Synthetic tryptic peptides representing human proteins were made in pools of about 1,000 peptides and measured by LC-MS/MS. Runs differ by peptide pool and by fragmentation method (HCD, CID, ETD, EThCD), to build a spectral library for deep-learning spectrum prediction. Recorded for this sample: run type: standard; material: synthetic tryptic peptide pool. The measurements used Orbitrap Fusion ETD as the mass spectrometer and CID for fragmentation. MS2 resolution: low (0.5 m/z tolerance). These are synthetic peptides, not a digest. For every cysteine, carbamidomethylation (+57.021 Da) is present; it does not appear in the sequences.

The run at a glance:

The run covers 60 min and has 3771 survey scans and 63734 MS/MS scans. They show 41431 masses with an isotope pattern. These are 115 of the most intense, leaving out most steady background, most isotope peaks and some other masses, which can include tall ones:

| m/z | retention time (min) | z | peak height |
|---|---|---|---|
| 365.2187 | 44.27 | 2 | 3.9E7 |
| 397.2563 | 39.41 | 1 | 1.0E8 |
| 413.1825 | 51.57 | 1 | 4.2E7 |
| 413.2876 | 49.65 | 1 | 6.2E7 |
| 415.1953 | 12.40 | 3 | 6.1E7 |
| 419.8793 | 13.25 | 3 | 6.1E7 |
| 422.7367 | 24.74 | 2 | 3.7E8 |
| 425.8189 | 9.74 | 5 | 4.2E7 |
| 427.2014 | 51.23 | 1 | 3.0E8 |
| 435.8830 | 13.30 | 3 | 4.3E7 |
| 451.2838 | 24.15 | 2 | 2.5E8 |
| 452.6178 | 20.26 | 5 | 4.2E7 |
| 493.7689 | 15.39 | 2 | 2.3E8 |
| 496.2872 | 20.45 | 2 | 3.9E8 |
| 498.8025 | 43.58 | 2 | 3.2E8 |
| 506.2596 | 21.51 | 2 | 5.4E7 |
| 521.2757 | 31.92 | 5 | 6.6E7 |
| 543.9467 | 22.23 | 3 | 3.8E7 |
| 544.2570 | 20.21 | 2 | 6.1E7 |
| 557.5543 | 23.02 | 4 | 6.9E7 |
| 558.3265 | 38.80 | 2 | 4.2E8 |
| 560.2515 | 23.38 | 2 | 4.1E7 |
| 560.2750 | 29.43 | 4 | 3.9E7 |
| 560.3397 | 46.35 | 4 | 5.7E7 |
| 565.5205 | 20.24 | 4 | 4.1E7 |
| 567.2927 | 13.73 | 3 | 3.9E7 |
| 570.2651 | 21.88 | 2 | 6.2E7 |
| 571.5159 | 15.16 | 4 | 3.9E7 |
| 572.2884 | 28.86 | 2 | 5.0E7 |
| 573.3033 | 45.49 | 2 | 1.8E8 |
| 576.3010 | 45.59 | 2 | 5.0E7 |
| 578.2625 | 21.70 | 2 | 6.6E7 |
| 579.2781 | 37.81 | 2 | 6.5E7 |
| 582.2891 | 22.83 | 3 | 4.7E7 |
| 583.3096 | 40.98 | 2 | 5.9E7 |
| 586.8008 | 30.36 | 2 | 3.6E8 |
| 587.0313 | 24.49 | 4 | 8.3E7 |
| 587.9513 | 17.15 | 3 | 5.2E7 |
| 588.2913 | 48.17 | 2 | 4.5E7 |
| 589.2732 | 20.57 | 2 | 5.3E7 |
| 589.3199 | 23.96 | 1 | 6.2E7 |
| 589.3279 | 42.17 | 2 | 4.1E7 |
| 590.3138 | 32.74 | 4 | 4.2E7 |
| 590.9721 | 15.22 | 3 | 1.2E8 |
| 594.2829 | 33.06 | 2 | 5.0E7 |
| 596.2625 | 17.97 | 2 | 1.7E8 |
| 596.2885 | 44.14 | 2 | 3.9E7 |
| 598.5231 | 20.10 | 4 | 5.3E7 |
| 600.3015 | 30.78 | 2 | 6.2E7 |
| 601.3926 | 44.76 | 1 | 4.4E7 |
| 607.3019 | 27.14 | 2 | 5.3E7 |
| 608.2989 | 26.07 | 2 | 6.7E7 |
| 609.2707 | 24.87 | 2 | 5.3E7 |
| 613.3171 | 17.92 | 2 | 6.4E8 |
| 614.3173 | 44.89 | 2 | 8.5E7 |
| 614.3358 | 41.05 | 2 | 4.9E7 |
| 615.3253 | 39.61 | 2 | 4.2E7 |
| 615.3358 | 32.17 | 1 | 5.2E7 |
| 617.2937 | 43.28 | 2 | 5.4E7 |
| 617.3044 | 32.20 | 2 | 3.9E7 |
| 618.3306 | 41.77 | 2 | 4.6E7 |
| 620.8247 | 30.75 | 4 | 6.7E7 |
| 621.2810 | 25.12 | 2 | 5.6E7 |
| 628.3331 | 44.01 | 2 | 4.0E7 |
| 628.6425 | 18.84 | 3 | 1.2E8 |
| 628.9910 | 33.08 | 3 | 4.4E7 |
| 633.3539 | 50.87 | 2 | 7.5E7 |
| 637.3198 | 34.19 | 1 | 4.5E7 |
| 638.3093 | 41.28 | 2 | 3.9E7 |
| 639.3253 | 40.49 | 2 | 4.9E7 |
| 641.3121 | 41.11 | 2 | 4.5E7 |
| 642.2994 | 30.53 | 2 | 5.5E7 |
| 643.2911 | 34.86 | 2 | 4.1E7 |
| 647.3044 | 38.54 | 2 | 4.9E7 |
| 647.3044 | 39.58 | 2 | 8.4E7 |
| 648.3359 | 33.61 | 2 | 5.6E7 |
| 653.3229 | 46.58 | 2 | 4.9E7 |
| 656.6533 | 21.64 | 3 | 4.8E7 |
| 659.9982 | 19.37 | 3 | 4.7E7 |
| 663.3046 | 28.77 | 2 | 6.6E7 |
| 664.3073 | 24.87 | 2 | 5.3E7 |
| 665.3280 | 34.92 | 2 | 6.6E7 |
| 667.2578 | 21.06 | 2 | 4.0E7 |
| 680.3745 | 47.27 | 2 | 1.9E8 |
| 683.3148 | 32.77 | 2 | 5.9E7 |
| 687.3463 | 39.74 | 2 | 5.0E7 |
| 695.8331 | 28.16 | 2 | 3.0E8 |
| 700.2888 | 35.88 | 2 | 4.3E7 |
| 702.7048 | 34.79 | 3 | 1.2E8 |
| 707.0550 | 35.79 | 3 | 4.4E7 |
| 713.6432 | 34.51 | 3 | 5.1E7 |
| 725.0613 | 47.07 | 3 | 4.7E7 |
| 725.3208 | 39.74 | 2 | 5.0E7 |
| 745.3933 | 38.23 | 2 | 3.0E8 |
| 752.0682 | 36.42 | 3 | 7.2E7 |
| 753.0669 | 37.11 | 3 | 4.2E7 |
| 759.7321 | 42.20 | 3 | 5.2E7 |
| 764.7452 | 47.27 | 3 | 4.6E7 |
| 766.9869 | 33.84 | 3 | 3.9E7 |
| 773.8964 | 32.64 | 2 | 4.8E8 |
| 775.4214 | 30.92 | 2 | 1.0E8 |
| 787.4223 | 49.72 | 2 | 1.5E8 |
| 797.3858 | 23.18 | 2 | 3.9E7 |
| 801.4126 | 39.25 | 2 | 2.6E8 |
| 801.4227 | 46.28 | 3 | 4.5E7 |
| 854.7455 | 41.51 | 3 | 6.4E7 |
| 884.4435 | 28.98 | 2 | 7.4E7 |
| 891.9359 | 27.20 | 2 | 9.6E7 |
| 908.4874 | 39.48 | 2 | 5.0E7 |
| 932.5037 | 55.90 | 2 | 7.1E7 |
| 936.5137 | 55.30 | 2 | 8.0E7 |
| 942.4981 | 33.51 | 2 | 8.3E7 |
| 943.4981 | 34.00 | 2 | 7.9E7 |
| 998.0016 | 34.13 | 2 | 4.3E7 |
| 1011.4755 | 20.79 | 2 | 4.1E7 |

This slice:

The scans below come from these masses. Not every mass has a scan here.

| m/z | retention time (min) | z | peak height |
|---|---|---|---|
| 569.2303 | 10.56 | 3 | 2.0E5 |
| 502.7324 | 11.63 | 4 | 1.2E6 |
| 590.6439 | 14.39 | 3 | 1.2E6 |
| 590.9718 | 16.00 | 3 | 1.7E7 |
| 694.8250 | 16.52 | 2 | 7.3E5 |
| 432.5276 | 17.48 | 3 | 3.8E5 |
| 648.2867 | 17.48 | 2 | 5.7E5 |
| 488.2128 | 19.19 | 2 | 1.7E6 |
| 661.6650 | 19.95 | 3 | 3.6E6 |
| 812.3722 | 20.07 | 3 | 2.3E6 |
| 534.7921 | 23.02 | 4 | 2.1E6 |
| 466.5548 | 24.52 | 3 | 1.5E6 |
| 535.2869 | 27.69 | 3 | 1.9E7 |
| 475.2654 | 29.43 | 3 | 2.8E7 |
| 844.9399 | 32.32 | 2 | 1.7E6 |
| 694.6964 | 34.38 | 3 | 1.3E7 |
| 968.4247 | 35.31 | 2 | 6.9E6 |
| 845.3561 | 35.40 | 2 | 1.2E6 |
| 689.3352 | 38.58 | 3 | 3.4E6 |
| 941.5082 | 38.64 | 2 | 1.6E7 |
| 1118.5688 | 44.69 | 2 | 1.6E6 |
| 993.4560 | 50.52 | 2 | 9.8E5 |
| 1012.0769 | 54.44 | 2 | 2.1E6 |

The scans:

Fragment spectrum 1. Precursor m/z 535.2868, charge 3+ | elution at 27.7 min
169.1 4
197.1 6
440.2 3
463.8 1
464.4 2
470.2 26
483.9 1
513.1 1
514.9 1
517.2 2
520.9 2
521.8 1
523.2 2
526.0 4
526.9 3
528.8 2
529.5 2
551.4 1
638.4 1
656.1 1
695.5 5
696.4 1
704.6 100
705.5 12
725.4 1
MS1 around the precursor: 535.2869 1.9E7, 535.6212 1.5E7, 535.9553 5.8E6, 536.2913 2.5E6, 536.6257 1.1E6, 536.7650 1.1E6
Explained peaks: 440.2 is y9++; 704.6 is y15++; 470.2 is y15+++; 197.1 is b2+; 464.4 is b5+; 725.4 is b8+; 169.1 is a2+; 529.5 is precursor-H2O+++
ID: PVPGLSSSPSGSPLHGK
Assignment confidence: 0.90
Not ruled out: none close

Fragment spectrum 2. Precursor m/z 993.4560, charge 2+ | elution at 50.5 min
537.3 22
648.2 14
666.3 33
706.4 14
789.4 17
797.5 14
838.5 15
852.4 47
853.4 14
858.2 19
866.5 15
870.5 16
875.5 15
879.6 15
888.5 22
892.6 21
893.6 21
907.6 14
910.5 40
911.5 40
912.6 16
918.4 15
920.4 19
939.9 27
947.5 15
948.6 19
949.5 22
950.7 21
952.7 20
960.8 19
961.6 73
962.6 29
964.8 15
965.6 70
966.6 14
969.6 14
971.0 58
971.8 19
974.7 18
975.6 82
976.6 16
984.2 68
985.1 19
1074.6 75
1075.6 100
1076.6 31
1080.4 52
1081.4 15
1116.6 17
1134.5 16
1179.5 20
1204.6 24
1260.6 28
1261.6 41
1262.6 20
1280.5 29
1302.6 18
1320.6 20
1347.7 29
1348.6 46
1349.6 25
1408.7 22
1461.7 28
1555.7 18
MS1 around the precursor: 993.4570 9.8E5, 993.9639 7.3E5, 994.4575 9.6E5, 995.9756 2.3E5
Explained peaks: 537.3 is y5+; 666.3 is y6+; 852.4 is y7+; 965.6 is y8+; 1080.4 is y9+; 1179.5 is y10+; 1280.5 is y11+; 1408.7 is y12+; 1555.7 is y13+; 892.6 is y15++; 706.4 is b6+; 1134.5 is b10+; 1320.6 is b11+; 875.5 is b15++; 648.2 is y6-H2O+; 789.4 is b7-H2O+; 888.5 is b8-H2O+; 1116.6 is b10-H2O+; 1302.6 is b11-H2O+; 984.2 is precursor-H2O++; 853.4 is y7+ isotope; 966.6 is y8+ isotope; 1081.4 is y9+ isotope
ID: TTDIFQTVDLWEGKDM(+15.99)A
Assignment confidence: 0.90
Not ruled out: none close

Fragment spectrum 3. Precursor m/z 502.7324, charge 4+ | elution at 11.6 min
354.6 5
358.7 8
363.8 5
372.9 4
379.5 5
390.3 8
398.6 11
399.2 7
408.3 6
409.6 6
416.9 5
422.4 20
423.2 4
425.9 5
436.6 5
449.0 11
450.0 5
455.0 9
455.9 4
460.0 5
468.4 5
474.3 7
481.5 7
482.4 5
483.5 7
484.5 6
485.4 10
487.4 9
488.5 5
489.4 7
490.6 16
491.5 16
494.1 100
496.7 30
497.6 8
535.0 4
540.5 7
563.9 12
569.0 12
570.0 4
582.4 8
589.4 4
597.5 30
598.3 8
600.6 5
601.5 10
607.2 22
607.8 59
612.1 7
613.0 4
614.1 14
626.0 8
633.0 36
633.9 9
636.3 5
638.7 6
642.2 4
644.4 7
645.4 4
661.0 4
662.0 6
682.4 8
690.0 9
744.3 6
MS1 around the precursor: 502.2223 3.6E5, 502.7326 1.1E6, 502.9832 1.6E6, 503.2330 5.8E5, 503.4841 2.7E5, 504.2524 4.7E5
Explained peaks: 569.0 is y11++; 597.5 is y12++; 633.0 is y13++; 422.4 is y13+++; 682.4 is y14++; 563.9 is y17+++; 744.3 is b7+; 494.1 is b11++
ID: STMSHTVAGGGSGDHSHQVR
Assignment confidence: 0.99
Not ruled out: none close

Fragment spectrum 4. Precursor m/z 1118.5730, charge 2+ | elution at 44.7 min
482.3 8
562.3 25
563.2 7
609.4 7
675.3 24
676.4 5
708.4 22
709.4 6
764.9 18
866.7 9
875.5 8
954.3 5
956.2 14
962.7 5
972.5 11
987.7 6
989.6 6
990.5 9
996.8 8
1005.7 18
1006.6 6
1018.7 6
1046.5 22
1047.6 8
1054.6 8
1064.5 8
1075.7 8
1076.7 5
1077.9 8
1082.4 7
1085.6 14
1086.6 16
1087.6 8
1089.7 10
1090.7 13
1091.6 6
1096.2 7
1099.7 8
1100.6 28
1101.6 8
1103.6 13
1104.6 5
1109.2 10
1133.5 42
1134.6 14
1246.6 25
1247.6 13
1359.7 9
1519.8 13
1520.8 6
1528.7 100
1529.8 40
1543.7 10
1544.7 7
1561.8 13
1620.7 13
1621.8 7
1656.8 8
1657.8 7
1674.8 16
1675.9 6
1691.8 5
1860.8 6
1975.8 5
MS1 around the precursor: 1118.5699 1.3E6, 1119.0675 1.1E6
Explained peaks: 562.3 is y4+; 675.3 is y5+; 875.5 is y7+; 989.6 is y8+; 1046.5 is y9+; 1133.5 is y10+; 1246.6 is y11+; 1359.7 is y12+; 1519.8 is y13+; 1620.7 is y14+; 1691.8 is y15+; 1005.7 is y19++; 990.5 is b10+; 1103.6 is b11+; 1561.8 is b16+; 1674.8 is b17+; 1860.8 is b18+; 1085.6 is b11-H2O+; 1543.7 is b16-H2O+; 1656.8 is b17-H2O+; 972.5 is b10-H2O+ or y8-NH3+; 563.2 is y4+ isotope; 676.4 is y5+ isotope; 1047.6 is y9+ isotope; 1104.6 is b11+ isotope; 1134.6 is y10+ isotope; 1520.8 is y13+ isotope; 1621.8 is y14+ isotope; 1675.9 is b17+ isotope
ID: LIGSSSATCIISGNTVIWDNK
Assignment confidence: 0.99
Not ruled out: none close

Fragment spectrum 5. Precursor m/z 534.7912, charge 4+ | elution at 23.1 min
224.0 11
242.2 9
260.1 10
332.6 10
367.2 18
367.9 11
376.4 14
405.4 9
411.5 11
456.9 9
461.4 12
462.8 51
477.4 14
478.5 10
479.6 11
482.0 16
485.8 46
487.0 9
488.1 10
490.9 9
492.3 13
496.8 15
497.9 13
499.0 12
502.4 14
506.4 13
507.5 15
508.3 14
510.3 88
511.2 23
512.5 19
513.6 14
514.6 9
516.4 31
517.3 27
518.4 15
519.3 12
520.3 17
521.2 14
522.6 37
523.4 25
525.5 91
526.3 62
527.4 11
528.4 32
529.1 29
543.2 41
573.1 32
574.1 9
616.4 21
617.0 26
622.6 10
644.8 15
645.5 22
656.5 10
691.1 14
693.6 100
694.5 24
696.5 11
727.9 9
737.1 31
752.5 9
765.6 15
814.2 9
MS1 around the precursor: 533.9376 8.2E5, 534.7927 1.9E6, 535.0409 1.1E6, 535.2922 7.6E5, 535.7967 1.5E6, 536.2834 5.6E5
Explained peaks: 573.1 is y11++; 616.4 is y12++; 644.8 is y13++; 693.6 is y14++; 462.8 is y14+++; 737.1 is y15++; 765.6 is y16++; 814.2 is y17++; 543.2 is y17+++; 510.3 is b4+; 376.4 is b7++; 496.8 is b10++; 622.6 is b13++ or y19+++; 511.2 is b4+ isotope
ID: RDTHPGSPGSPGPALRPLPAR
Assignment confidence: 0.99
Not ruled out: none close

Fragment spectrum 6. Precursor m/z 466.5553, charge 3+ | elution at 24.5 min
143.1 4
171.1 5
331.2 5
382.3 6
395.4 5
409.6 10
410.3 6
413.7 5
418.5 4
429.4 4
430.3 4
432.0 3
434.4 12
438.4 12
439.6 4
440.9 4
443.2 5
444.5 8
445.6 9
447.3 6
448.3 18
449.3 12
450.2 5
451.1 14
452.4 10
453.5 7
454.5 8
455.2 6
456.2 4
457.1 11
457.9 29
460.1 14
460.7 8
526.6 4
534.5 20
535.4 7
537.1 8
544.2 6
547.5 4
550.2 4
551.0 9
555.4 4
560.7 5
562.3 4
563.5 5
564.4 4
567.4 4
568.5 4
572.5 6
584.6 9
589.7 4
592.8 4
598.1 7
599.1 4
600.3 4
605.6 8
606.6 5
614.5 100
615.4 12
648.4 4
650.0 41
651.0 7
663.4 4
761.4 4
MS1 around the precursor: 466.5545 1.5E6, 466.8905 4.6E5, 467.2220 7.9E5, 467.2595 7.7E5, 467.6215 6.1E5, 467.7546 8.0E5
Explained peaks: 447.3 is y3+; 562.3 is y4+; 663.4 is y5+; 534.5 is y9++; 614.5 is y10++; 650.0 is y11++; 171.1 is b2+; 331.2 is b3+
ID: VACGLAYTDYHK
Assignment confidence: 0.99
Not ruled out: none close

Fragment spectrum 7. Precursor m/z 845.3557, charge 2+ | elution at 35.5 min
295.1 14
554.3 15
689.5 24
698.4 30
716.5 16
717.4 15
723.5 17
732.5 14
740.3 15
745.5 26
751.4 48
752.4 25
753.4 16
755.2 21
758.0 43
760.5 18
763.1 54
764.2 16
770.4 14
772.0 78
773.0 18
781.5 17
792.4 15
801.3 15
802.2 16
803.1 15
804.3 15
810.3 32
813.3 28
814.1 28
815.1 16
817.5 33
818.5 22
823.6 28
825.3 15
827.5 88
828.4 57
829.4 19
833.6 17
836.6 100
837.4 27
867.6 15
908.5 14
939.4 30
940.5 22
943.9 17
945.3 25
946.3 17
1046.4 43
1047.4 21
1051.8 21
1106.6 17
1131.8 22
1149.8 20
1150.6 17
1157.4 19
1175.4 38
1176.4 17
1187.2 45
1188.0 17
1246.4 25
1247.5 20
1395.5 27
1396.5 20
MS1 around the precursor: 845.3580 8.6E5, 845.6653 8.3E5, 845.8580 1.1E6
Explained peaks: 295.1 is y2+; 751.4 is y6+; 945.3 is y8+; 1046.4 is y9+; 1175.4 is y10+; 1246.4 is y11+; 760.5 is y13++; 745.5 is b7+; 939.4 is b9+; 1395.5 is b13+; 698.4 is b13++; 772.0 is b14++; 1157.4 is y10-H2O+; 836.6 is precursor-H2O++; 752.4 is y6+ isotope; 940.5 is b9+ isotope; 946.3 is y8+ isotope; 1047.4 is y9+ isotope; 1176.4 is y10+ isotope; 1247.5 is y11+ isotope; 1396.5 is b13+ isotope
ID: LGSWAETGHPDDEFE
Assignment confidence: 0.99
Not ruled out: none close

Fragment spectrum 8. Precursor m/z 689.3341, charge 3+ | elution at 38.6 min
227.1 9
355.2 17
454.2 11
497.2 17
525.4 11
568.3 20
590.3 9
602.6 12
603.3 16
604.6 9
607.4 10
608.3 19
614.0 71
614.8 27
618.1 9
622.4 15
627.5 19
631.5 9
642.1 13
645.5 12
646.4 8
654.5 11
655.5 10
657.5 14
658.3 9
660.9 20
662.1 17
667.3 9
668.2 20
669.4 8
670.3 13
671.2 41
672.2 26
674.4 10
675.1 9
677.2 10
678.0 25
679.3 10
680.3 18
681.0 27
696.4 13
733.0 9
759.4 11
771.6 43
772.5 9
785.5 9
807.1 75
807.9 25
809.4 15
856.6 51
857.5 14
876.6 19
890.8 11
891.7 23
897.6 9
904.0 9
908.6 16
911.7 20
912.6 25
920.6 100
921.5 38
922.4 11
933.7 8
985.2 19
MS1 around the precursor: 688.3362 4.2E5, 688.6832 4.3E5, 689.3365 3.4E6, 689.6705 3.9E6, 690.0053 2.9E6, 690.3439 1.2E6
Explained peaks: 568.3 is y6+; 696.4 is y7+; 809.4 is y8+; 642.1 is y12++; 771.6 is y14++; 807.1 is y15++; 856.6 is y16++; 920.6 is y17++; 614.0 is y17+++; 985.2 is y18++; 227.1 is b2+; 355.2 is b3+; 454.2 is b4+; 525.4 is b5+; 785.5 is b14++; 679.3 is y7-NH3+; 667.3 is b6-H2O+
ID: PEQVACVCEALLQAGHAGR
Assignment confidence: 0.99
Not ruled out: none close

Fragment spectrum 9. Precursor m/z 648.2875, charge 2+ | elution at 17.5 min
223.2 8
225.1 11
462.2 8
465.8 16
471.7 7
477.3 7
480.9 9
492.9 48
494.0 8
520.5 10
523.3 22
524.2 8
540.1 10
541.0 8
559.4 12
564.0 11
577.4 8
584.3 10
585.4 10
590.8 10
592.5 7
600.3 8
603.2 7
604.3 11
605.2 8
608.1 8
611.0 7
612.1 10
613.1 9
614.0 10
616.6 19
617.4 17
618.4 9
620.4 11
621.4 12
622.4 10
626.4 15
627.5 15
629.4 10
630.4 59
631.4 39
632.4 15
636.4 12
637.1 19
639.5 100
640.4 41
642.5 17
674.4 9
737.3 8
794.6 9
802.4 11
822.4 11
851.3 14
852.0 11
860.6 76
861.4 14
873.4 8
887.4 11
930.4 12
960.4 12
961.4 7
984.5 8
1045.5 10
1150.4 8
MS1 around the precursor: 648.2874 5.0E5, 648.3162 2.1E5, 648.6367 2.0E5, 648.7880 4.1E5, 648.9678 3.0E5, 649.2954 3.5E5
Explained peaks: 559.4 is y4+; 674.4 is y5+; 802.4 is y6+; 873.4 is y7+; 930.4 is y8+; 465.8 is y8++; 1045.5 is y9+; 523.3 is y9++; 737.3 is b7+; 477.3 is b5-NH3+; 604.3 is b6-H2O+; 223.2 is a2+; 639.5 is precursor-H2O++
ID: SYDGAQDQFHK
Assignment confidence: 0.99
Not ruled out: none close

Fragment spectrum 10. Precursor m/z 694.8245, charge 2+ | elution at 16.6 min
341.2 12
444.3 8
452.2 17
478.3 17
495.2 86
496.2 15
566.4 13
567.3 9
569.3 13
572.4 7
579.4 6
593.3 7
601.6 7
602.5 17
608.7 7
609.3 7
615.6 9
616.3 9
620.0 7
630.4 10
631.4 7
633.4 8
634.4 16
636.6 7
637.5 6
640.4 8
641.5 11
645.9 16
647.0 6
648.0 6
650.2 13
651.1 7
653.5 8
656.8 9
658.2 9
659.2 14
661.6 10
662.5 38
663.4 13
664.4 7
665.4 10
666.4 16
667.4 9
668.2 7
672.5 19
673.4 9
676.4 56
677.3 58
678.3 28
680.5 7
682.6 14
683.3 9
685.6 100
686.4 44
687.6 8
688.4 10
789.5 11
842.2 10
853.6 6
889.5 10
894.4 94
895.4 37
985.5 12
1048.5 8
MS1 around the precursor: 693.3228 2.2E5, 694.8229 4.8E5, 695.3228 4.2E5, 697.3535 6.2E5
Explained peaks: 341.2 is y4+; 495.2 is y6+; 566.4 is y7+; 985.5 is y11+; 894.4 is b9+; 1048.5 is b11+; 685.6 is precursor-H2O++; 496.2 is y6+ isotope; 895.4 is b9+ isotope
ID: ATCAPQHGAPGPGPA
Assignment confidence: 0.99
Not ruled out: none close

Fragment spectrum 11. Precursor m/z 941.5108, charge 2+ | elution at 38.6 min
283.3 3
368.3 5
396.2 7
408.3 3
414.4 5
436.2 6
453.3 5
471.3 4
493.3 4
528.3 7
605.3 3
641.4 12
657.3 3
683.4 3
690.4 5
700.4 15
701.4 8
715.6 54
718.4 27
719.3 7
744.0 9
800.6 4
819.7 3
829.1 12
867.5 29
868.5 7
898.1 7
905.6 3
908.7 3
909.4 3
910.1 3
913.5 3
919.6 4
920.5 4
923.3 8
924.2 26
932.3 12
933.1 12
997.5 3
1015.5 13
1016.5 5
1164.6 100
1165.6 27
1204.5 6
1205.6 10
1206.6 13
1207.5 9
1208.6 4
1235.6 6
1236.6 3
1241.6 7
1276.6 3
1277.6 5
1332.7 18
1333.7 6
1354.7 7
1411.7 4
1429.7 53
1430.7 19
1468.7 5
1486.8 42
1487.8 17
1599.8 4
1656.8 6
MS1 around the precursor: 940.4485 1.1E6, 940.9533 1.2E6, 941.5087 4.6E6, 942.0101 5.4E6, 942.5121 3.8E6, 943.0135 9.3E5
Explained peaks: 414.4 is y4+; 471.3 is y5+; 528.3 is y6+; 641.4 is y7+; 867.5 is y9+; 1164.6 is y12+; 1235.6 is y13+; 1332.7 is y14+; 1429.7 is y15+; 715.6 is y15++; 1486.8 is y16+; 744.0 is y16++; 1599.8 is y17+; 800.6 is y17++; 1656.8 is y18+; 829.1 is y18++; 718.4 is b8+; 1015.5 is b11+; 1241.6 is b13+; 1354.7 is b14+; 436.2 is b5-NH3+; 700.4 is b8-H2O+; 997.5 is b11-H2O+; 368.3 is a4+; 690.4 is a8+; 932.3 is precursor-H2O++; 719.3 is b8+ isotope; 868.5 is y9+ isotope; 1016.5 is b11+ isotope; 1165.6 is y12+ isotope; 1236.6 is y13+ isotope; 1333.7 is y14+ isotope; 1430.7 is y15+ isotope; 1487.8 is y16+ isotope
ID: PQGLGPPAPEAPELGGPGLK
Assignment confidence: 0.99
Not ruled out: none close

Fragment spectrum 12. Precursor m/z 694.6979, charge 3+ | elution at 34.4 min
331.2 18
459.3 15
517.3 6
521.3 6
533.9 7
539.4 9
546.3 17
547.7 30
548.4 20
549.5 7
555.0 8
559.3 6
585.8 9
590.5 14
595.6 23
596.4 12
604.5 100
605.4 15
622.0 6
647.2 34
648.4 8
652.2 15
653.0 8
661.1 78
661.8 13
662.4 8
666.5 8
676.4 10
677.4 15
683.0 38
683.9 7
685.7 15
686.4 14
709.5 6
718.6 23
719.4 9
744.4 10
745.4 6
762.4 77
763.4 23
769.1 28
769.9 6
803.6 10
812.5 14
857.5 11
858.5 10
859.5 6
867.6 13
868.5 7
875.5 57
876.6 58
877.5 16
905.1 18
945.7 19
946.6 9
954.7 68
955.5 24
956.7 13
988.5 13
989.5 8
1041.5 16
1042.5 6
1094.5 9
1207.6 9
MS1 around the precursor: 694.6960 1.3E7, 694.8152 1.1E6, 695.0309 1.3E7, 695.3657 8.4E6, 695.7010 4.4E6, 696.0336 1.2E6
Explained peaks: 331.2 is y3+; 459.3 is y4+; 546.3 is y5+; 647.2 is y6+; 875.5 is y8+; 988.5 is y9+; 661.8 is y19+++; 1094.5 is b11+; 547.7 is b11++; 1207.6 is b12+; 604.5 is b12++; 718.6 is b14++; 769.1 is b15++; 812.5 is b16++; 876.6 is b17++; 905.1 is b18++; 954.7 is b19++; 857.5 is y8-H2O+; 559.3 is y10-H2O++; 803.6 is b16-H2O++; 867.6 is b17-H2O++; 945.7 is b19-H2O++; 661.1 is y12++ or b13++; 744.4 is b8-H2O+ or y7-H2O+; 762.4 is y7+ or b8+; 989.5 is y9+ isotope
ID: VAATAHNPQGFLIDTSQGVR
Assignment confidence: 0.99
Not ruled out: none close

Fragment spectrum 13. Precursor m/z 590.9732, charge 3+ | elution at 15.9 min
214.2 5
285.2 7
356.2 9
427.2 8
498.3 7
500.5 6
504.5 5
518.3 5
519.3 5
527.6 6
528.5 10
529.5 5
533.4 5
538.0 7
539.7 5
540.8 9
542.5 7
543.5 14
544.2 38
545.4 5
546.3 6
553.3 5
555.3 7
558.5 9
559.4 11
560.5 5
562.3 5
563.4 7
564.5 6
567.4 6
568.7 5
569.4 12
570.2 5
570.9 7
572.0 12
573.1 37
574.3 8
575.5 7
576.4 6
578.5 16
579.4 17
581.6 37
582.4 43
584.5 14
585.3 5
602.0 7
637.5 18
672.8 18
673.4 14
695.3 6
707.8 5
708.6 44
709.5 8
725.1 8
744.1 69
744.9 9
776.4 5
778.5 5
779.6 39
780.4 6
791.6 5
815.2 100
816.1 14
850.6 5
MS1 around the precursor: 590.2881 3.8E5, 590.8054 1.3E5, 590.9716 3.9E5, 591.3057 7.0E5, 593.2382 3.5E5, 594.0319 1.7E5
Explained peaks: 528.5 is y5+; 602.0 is y11++; 637.5 is y12++; 672.8 is y13++; 708.6 is y14++; 744.1 is y15++; 779.6 is y16++; 815.2 is y17++; 850.6 is y18++; 214.2 is b3+; 285.2 is b4+; 356.2 is b5+; 427.2 is b6+; 498.3 is b7+; 569.4 is b8+
ID: AAAAAAAAEQQSSN(+0.98)GPVKK
Assignment confidence: 0.55
Not ruled out: AAAAAAAAEQ(+0.98)QSSNGPVKK (confidence 0.20); AAAAAAAAEQQ(+0.98)SSNGPVKK (confidence 0.20)

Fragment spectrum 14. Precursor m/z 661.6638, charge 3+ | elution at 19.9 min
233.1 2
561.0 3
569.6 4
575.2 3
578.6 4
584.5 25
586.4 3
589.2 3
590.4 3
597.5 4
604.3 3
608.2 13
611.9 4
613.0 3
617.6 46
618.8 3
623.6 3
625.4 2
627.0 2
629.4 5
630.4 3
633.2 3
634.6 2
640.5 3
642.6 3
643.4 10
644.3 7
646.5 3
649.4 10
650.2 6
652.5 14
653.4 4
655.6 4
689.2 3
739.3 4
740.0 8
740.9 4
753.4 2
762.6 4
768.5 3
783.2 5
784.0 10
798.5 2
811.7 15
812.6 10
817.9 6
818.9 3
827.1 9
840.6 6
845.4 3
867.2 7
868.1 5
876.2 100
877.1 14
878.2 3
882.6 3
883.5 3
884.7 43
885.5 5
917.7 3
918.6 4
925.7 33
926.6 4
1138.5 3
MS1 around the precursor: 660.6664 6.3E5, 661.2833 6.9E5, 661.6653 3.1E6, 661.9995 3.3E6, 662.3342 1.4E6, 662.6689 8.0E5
Explained peaks: 233.1 is y2+; 629.4 is y6+; 1138.5 is y10+; 762.6 is y13++; 827.1 is y14++; 884.7 is y15++; 589.2 is b5+; 845.4 is b7+; 784.0 is b13++; 840.6 is b14++; 876.2 is b15++; 925.7 is b16++; 617.6 is b16+++; 584.5 is b15+++ or y15-NH3+++
ID: SKDEEQKPQQRPDLAVD
Assignment confidence: 0.99
Not ruled out: none close

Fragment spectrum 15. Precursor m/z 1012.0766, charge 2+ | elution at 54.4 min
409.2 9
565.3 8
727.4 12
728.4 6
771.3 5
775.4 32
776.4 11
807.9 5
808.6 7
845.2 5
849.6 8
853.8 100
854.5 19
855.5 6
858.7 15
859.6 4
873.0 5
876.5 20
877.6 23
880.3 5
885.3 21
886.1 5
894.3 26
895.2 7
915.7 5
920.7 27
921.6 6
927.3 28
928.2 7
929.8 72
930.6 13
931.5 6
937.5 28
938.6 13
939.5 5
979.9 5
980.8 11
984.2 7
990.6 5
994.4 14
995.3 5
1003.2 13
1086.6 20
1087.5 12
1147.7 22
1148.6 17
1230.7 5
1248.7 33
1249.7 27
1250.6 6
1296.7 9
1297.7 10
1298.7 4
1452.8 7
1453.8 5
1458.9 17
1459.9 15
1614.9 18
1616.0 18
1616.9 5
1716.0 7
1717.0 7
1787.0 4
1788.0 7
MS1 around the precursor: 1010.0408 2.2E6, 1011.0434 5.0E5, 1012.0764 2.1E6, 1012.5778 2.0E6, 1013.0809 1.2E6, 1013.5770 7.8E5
Explained peaks: 409.2 is y4+; 565.3 is y6+; 775.4 is y8+; 876.5 is y9+; 1086.6 is y11+; 1296.7 is y13+; 1452.8 is y14+; 853.8 is y17++; 927.3 is y18++; 727.4 is b7+; 937.5 is b9+; 1147.7 is b11+; 1248.7 is b12+; 1458.9 is b14+; 1614.9 is b16+; 1716.0 is b17+; 858.7 is b17++; 1787.0 is b18+; 894.3 is b18++; 929.8 is b19++; 1230.7 is b12-H2O+; 1003.2 is precursor-H2O++; 728.4 is b7+ isotope; 776.4 is y8+ isotope; 938.6 is b9+ isotope; 1087.5 is y11+ isotope; 1148.6 is b11+ isotope; 1249.7 is b12+ isotope; 1453.8 is y14+ isotope; 1459.9 is b14+ isotope; 1616.0 is b16+ isotope; 1717.0 is b17+ isotope
ID: GLFPGVRPLPITPIGVTAAM(+15.99)
Assignment confidence: 0.99
Not ruled out: none close

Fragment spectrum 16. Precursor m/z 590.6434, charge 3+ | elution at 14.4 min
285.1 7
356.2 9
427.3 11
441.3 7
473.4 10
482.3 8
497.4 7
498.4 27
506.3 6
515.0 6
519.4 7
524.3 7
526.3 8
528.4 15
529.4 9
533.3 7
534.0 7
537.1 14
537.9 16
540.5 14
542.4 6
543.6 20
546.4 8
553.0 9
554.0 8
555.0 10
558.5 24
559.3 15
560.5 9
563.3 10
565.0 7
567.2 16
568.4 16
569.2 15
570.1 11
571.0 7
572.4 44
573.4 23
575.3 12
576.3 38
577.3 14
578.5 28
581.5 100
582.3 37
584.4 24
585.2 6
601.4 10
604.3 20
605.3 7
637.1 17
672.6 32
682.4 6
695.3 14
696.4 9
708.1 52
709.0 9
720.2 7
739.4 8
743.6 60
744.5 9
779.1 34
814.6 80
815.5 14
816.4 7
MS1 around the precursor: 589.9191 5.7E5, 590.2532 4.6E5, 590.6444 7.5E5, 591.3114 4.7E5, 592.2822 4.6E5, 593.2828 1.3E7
Explained peaks: 528.4 is y5+; 537.1 is y10++; 601.4 is y11++; 637.1 is y12++; 672.6 is y13++; 708.1 is y14++; 743.6 is y15++; 779.1 is y16++; 814.6 is y17++; 543.6 is y17+++; 285.1 is b4+; 356.2 is b5+; 427.3 is b6+; 498.4 is b7+; 565.0 is b13++
ID: AAAAAAAAEQQSSNGPVKK
Assignment confidence: 0.99
Not ruled out: none close

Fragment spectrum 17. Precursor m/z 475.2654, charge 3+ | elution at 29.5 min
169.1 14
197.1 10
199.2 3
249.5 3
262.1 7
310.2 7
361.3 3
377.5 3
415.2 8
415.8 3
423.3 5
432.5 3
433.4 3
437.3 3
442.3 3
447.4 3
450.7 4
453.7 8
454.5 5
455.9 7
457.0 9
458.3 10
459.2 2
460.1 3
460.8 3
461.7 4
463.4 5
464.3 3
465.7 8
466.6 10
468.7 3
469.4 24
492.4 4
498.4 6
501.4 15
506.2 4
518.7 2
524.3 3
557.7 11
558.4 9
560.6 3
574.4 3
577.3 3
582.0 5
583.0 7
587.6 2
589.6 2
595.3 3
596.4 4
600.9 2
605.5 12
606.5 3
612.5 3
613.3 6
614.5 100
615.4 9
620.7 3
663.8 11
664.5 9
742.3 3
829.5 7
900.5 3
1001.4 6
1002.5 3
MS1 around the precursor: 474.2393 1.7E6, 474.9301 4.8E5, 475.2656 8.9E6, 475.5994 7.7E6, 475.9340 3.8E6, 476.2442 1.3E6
Explained peaks: 361.3 is y3+; 498.4 is y4+; 613.3 is y5+; 742.3 is y6+; 829.5 is y7+; 415.2 is y7++; 900.5 is y8+; 450.7 is y8++; 1001.4 is y9+; 501.4 is y9++; 557.7 is y10++; 614.5 is y11++; 663.8 is y12++; 197.1 is b2+; 310.2 is b3+; 423.3 is b4+; 524.3 is b5+; 583.0 is b11++; 605.5 is y11-H2O++; 577.3 is b6-H2O+; 169.1 is a2+; 469.4 is precursor-H2O+++; 1002.5 is y9+ isotope
ID: PVLITASEDHTLK
Assignment confidence: 0.99
Not ruled out: none close

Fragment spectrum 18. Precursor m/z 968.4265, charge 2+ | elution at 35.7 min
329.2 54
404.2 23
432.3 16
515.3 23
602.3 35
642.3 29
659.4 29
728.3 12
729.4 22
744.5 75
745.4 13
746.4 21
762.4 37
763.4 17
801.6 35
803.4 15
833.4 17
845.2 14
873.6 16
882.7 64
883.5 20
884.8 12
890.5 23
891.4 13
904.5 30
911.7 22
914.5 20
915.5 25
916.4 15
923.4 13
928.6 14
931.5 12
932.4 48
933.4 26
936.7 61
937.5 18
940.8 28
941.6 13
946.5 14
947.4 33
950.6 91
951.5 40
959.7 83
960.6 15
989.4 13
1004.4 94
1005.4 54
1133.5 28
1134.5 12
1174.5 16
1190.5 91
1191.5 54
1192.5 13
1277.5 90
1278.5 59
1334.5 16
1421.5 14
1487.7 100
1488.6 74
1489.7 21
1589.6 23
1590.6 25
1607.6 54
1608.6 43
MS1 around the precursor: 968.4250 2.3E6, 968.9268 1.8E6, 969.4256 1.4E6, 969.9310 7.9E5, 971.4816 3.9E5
Explained peaks: 329.2 is y3+; 515.3 is y4+; 602.3 is y5+; 762.4 is y6+; 833.4 is y7+; 890.5 is y8+; 947.4 is y9+; 1004.4 is y10+; 1133.5 is y11+; 1190.5 is y12+; 1277.5 is y13+; 1487.7 is y15+; 744.5 is y15++; 801.6 is y16++; 911.7 is y18++; 659.4 is b7+; 746.4 is b8+; 803.4 is b9+; 932.4 is b10+; 989.4 is b11+; 1174.5 is b14+; 1334.5 is b15+; 1421.5 is b16+; 1607.6 is b17+; 432.3 is b5-NH3+; 642.3 is b7-NH3+; 728.3 is b8-H2O+; 729.4 is b8-NH3+; 1589.6 is b17-H2O+; 1590.6 is b17-NH3+; 882.7 is b18++ or y17++; 959.7 is precursor-H2O++; 763.4 is y6+ isotope; 891.4 is y8+ isotope; 933.4 is b10+ isotope; 1005.4 is y10+ isotope; 1134.5 is y11+ isotope; 1191.5 is y12+ isotope; 1278.5 is y13+ isotope; 1488.6 is y15+ isotope; 1608.6 is b17+ isotope
ID: GGGYNPLSGEGGGACSWRPG
Assignment confidence: 0.99
Not ruled out: none close

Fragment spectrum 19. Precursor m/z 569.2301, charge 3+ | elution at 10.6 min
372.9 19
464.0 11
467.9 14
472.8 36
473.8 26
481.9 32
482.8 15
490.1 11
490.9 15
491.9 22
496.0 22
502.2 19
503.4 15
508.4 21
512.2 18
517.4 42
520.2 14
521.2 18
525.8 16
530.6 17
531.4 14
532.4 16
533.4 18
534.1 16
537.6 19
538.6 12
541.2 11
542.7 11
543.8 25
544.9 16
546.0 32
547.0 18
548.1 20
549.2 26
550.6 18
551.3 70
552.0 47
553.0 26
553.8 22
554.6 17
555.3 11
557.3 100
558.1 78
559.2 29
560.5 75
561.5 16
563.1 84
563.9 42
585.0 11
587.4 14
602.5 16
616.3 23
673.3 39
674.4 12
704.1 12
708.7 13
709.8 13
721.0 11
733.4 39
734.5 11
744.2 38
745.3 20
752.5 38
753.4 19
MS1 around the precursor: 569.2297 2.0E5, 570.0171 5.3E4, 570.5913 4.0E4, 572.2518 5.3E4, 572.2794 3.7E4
Explained peaks: 502.2 is y5+; 616.3 is y7+; 673.3 is y8+; 744.2 is y9+; 472.8 is y11++; 585.0 is y13++; 752.5 is y16++; 481.9 is b9++; 517.4 is b10++; 546.0 is b11++; 541.2 is y12++ or y6-H2O+; 674.4 is y8+ isotope; 745.3 is y9+ isotope
ID: DSSTM(+15.99)SHTVAGGGSGDHS
Assignment confidence: 0.99
Not ruled out: none close

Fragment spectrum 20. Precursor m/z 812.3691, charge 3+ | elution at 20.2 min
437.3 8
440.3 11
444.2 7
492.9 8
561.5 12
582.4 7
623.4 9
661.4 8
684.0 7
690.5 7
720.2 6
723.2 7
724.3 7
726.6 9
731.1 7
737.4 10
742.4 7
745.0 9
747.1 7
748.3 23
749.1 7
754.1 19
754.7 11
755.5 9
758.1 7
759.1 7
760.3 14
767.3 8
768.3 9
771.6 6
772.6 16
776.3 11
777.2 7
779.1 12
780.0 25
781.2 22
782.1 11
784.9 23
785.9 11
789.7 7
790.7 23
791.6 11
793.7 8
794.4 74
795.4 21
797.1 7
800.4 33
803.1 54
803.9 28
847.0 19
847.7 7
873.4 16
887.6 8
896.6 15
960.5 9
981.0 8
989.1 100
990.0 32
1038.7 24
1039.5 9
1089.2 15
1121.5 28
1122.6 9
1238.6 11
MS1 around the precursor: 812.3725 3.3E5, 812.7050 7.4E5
Explained peaks: 661.4 is y5+; 776.3 is y6+; 873.4 is y7+; 437.3 is y7++; 623.4 is y10++; 767.3 is y13++; 847.0 is y14++; 896.6 is y15++; 960.5 is y16++; 989.1 is y17++; 1038.7 is y18++; 1089.2 is y19++; 726.6 is y19+++; 760.3 is y20+++; 779.1 is y21+++; 742.4 is b8+; 440.3 is b5-H2O+; 772.6 is b15-H2O++; 1121.5 is b21-H2O++; 754.1 is b21+++ or y20-H2O+++; 777.2 is y6+ isotope
ID: VGTTVGQVCATDKDEPDTM(+15.99)HTR picked at isotope +1
Assignment confidence: 0.90
Not ruled out: none close

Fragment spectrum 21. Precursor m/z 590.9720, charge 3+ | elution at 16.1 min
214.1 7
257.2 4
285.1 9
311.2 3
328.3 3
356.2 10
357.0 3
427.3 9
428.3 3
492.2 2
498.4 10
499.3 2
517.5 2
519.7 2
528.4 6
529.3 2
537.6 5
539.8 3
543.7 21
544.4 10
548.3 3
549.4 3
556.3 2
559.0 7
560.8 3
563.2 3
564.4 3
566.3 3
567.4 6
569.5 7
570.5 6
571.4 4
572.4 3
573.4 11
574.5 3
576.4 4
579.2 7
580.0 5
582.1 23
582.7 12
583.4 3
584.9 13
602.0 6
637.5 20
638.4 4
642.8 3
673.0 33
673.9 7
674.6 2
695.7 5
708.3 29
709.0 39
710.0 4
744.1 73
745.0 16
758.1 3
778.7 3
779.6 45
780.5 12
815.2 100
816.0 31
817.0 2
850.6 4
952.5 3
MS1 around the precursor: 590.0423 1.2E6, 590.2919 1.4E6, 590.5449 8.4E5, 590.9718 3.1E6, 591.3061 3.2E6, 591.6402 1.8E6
Against scan 16, this peptide measures about 0.99 Da heavier. Recurring here: that scan's b6+, b7+, y5+, y12++, y13++, y14++, y16++ and y17+++.
Explained peaks: 528.4 is y5+; 602.0 is y11++; 637.5 is y12++; 673.0 is y13++; 708.3 is y14++; 744.1 is y15++; 779.6 is y16++; 815.2 is y17++; 543.7 is y17+++; 850.6 is y18++; 214.1 is b3+; 285.1 is b4+; 356.2 is b5+; 427.3 is b6+; 498.4 is b7+; 569.5 is b8+; 357.0 is b5+ isotope; 428.3 is b6+ isotope; 499.3 is b7+ isotope; 529.3 is y5+ isotope
ID: AAAAAAAAEQQSSN(+0.98)GPVKK
Assignment confidence: 0.75
Not ruled out: AAAAAAAAEQ(+0.98)QSSNGPVKK (confidence 0.10); AAAAAAAAEQQ(+0.98)SSNGPVKK (confidence 0.10)

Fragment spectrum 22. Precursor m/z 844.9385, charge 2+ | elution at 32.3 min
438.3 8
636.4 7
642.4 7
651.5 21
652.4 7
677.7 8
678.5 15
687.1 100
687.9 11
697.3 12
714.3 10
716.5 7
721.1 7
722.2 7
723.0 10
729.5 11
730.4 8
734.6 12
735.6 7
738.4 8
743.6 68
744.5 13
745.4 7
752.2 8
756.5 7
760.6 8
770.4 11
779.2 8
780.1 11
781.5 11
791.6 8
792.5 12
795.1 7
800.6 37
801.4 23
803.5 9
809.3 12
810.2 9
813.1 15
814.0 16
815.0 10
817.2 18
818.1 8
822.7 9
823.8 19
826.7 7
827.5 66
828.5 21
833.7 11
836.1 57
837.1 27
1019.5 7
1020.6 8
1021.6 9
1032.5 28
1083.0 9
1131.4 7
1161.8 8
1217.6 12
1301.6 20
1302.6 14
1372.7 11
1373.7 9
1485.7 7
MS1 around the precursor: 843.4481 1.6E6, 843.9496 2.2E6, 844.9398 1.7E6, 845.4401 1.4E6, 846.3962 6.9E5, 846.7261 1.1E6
Explained peaks: 1131.4 is b12+; 1301.6 is b14+; 651.5 is b14++; 1372.7 is b15+; 687.1 is b15++; 1485.7 is b16+; 743.6 is b16++; 800.6 is b17++; 836.1 is precursor-H2O++; 1302.6 is b14+ isotope; 1373.7 is b15+ isotope
ID: EANALAAGHPAQAVAINA
Assignment confidence: 0.99
Not ruled out: none close

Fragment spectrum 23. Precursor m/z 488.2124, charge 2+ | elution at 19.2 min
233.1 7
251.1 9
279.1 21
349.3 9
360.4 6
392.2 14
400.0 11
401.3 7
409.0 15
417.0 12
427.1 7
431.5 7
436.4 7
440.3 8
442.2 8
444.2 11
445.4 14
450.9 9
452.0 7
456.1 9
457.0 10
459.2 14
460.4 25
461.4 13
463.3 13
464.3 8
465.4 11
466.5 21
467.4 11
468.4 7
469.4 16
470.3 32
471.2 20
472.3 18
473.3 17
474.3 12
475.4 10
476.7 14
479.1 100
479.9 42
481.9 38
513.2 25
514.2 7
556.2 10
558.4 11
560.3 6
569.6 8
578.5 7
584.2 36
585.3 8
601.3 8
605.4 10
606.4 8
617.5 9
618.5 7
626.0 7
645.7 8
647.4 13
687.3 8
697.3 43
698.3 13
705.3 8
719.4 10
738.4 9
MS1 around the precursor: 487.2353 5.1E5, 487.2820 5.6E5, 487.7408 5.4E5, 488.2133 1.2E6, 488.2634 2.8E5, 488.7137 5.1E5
Explained peaks: 513.2 is y4+; 584.2 is y5+; 697.3 is y6+; 349.3 is y6++; 279.1 is b2+; 392.2 is b3+; 463.3 is b4+; 705.3 is b6+; 560.3 is b5-NH3+; 687.3 is b6-H2O+; 251.1 is a2+; 479.1 is precursor-H2O++; 514.2 is y4+ isotope; 585.3 is y5+ isotope; 698.3 is y6+ isotope
ID: YDLANQDH
Assignment confidence: 0.98
Not ruled out: none close

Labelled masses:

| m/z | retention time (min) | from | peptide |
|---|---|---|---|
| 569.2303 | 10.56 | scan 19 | DSSTM(+15.99)SHTVAGGGSGDHS |
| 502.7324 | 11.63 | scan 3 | STMSHTVAGGGSGDHSHQVR |
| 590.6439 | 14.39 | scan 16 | AAAAAAAAEQQSSNGPVKK |
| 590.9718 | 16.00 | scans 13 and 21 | AAAAAAAAEQQSSN(+0.98)GPVKK (site uncertain) |
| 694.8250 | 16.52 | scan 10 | ATCAPQHGAPGPGPA |
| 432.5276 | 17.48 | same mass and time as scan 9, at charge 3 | SYDGAQDQFHK |
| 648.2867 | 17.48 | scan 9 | SYDGAQDQFHK |
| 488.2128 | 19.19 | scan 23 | YDLANQDH |
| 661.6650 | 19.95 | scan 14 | SKDEEQKPQQRPDLAVD |
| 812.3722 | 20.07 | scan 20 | VGTTVGQVCATDKDEPDTM(+15.99)HTR picked at isotope +1 |
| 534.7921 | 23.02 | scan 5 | RDTHPGSPGSPGPALRPLPAR |
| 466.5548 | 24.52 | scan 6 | VACGLAYTDYHK |
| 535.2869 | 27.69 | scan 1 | PVPGLSSSPSGSPLHGK |
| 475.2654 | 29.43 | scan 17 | PVLITASEDHTLK |
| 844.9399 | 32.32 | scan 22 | EANALAAGHPAQAVAINA |
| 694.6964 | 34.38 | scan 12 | VAATAHNPQGFLIDTSQGVR |
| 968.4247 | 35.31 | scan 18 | GGGYNPLSGEGGGACSWRPG |
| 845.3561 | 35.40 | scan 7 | LGSWAETGHPDDEFE |
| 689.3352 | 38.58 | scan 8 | PEQVACVCEALLQAGHAGR |
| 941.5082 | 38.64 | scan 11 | PQGLGPPAPEAPELGGPGLK |
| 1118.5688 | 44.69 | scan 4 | LIGSSSATCIISGNTVIWDNK |
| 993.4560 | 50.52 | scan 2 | TTDIFQTVDLWEGKDM(+15.99)A |
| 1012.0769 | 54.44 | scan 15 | GLFPGVRPLPITPIGVTAAM(+15.99) |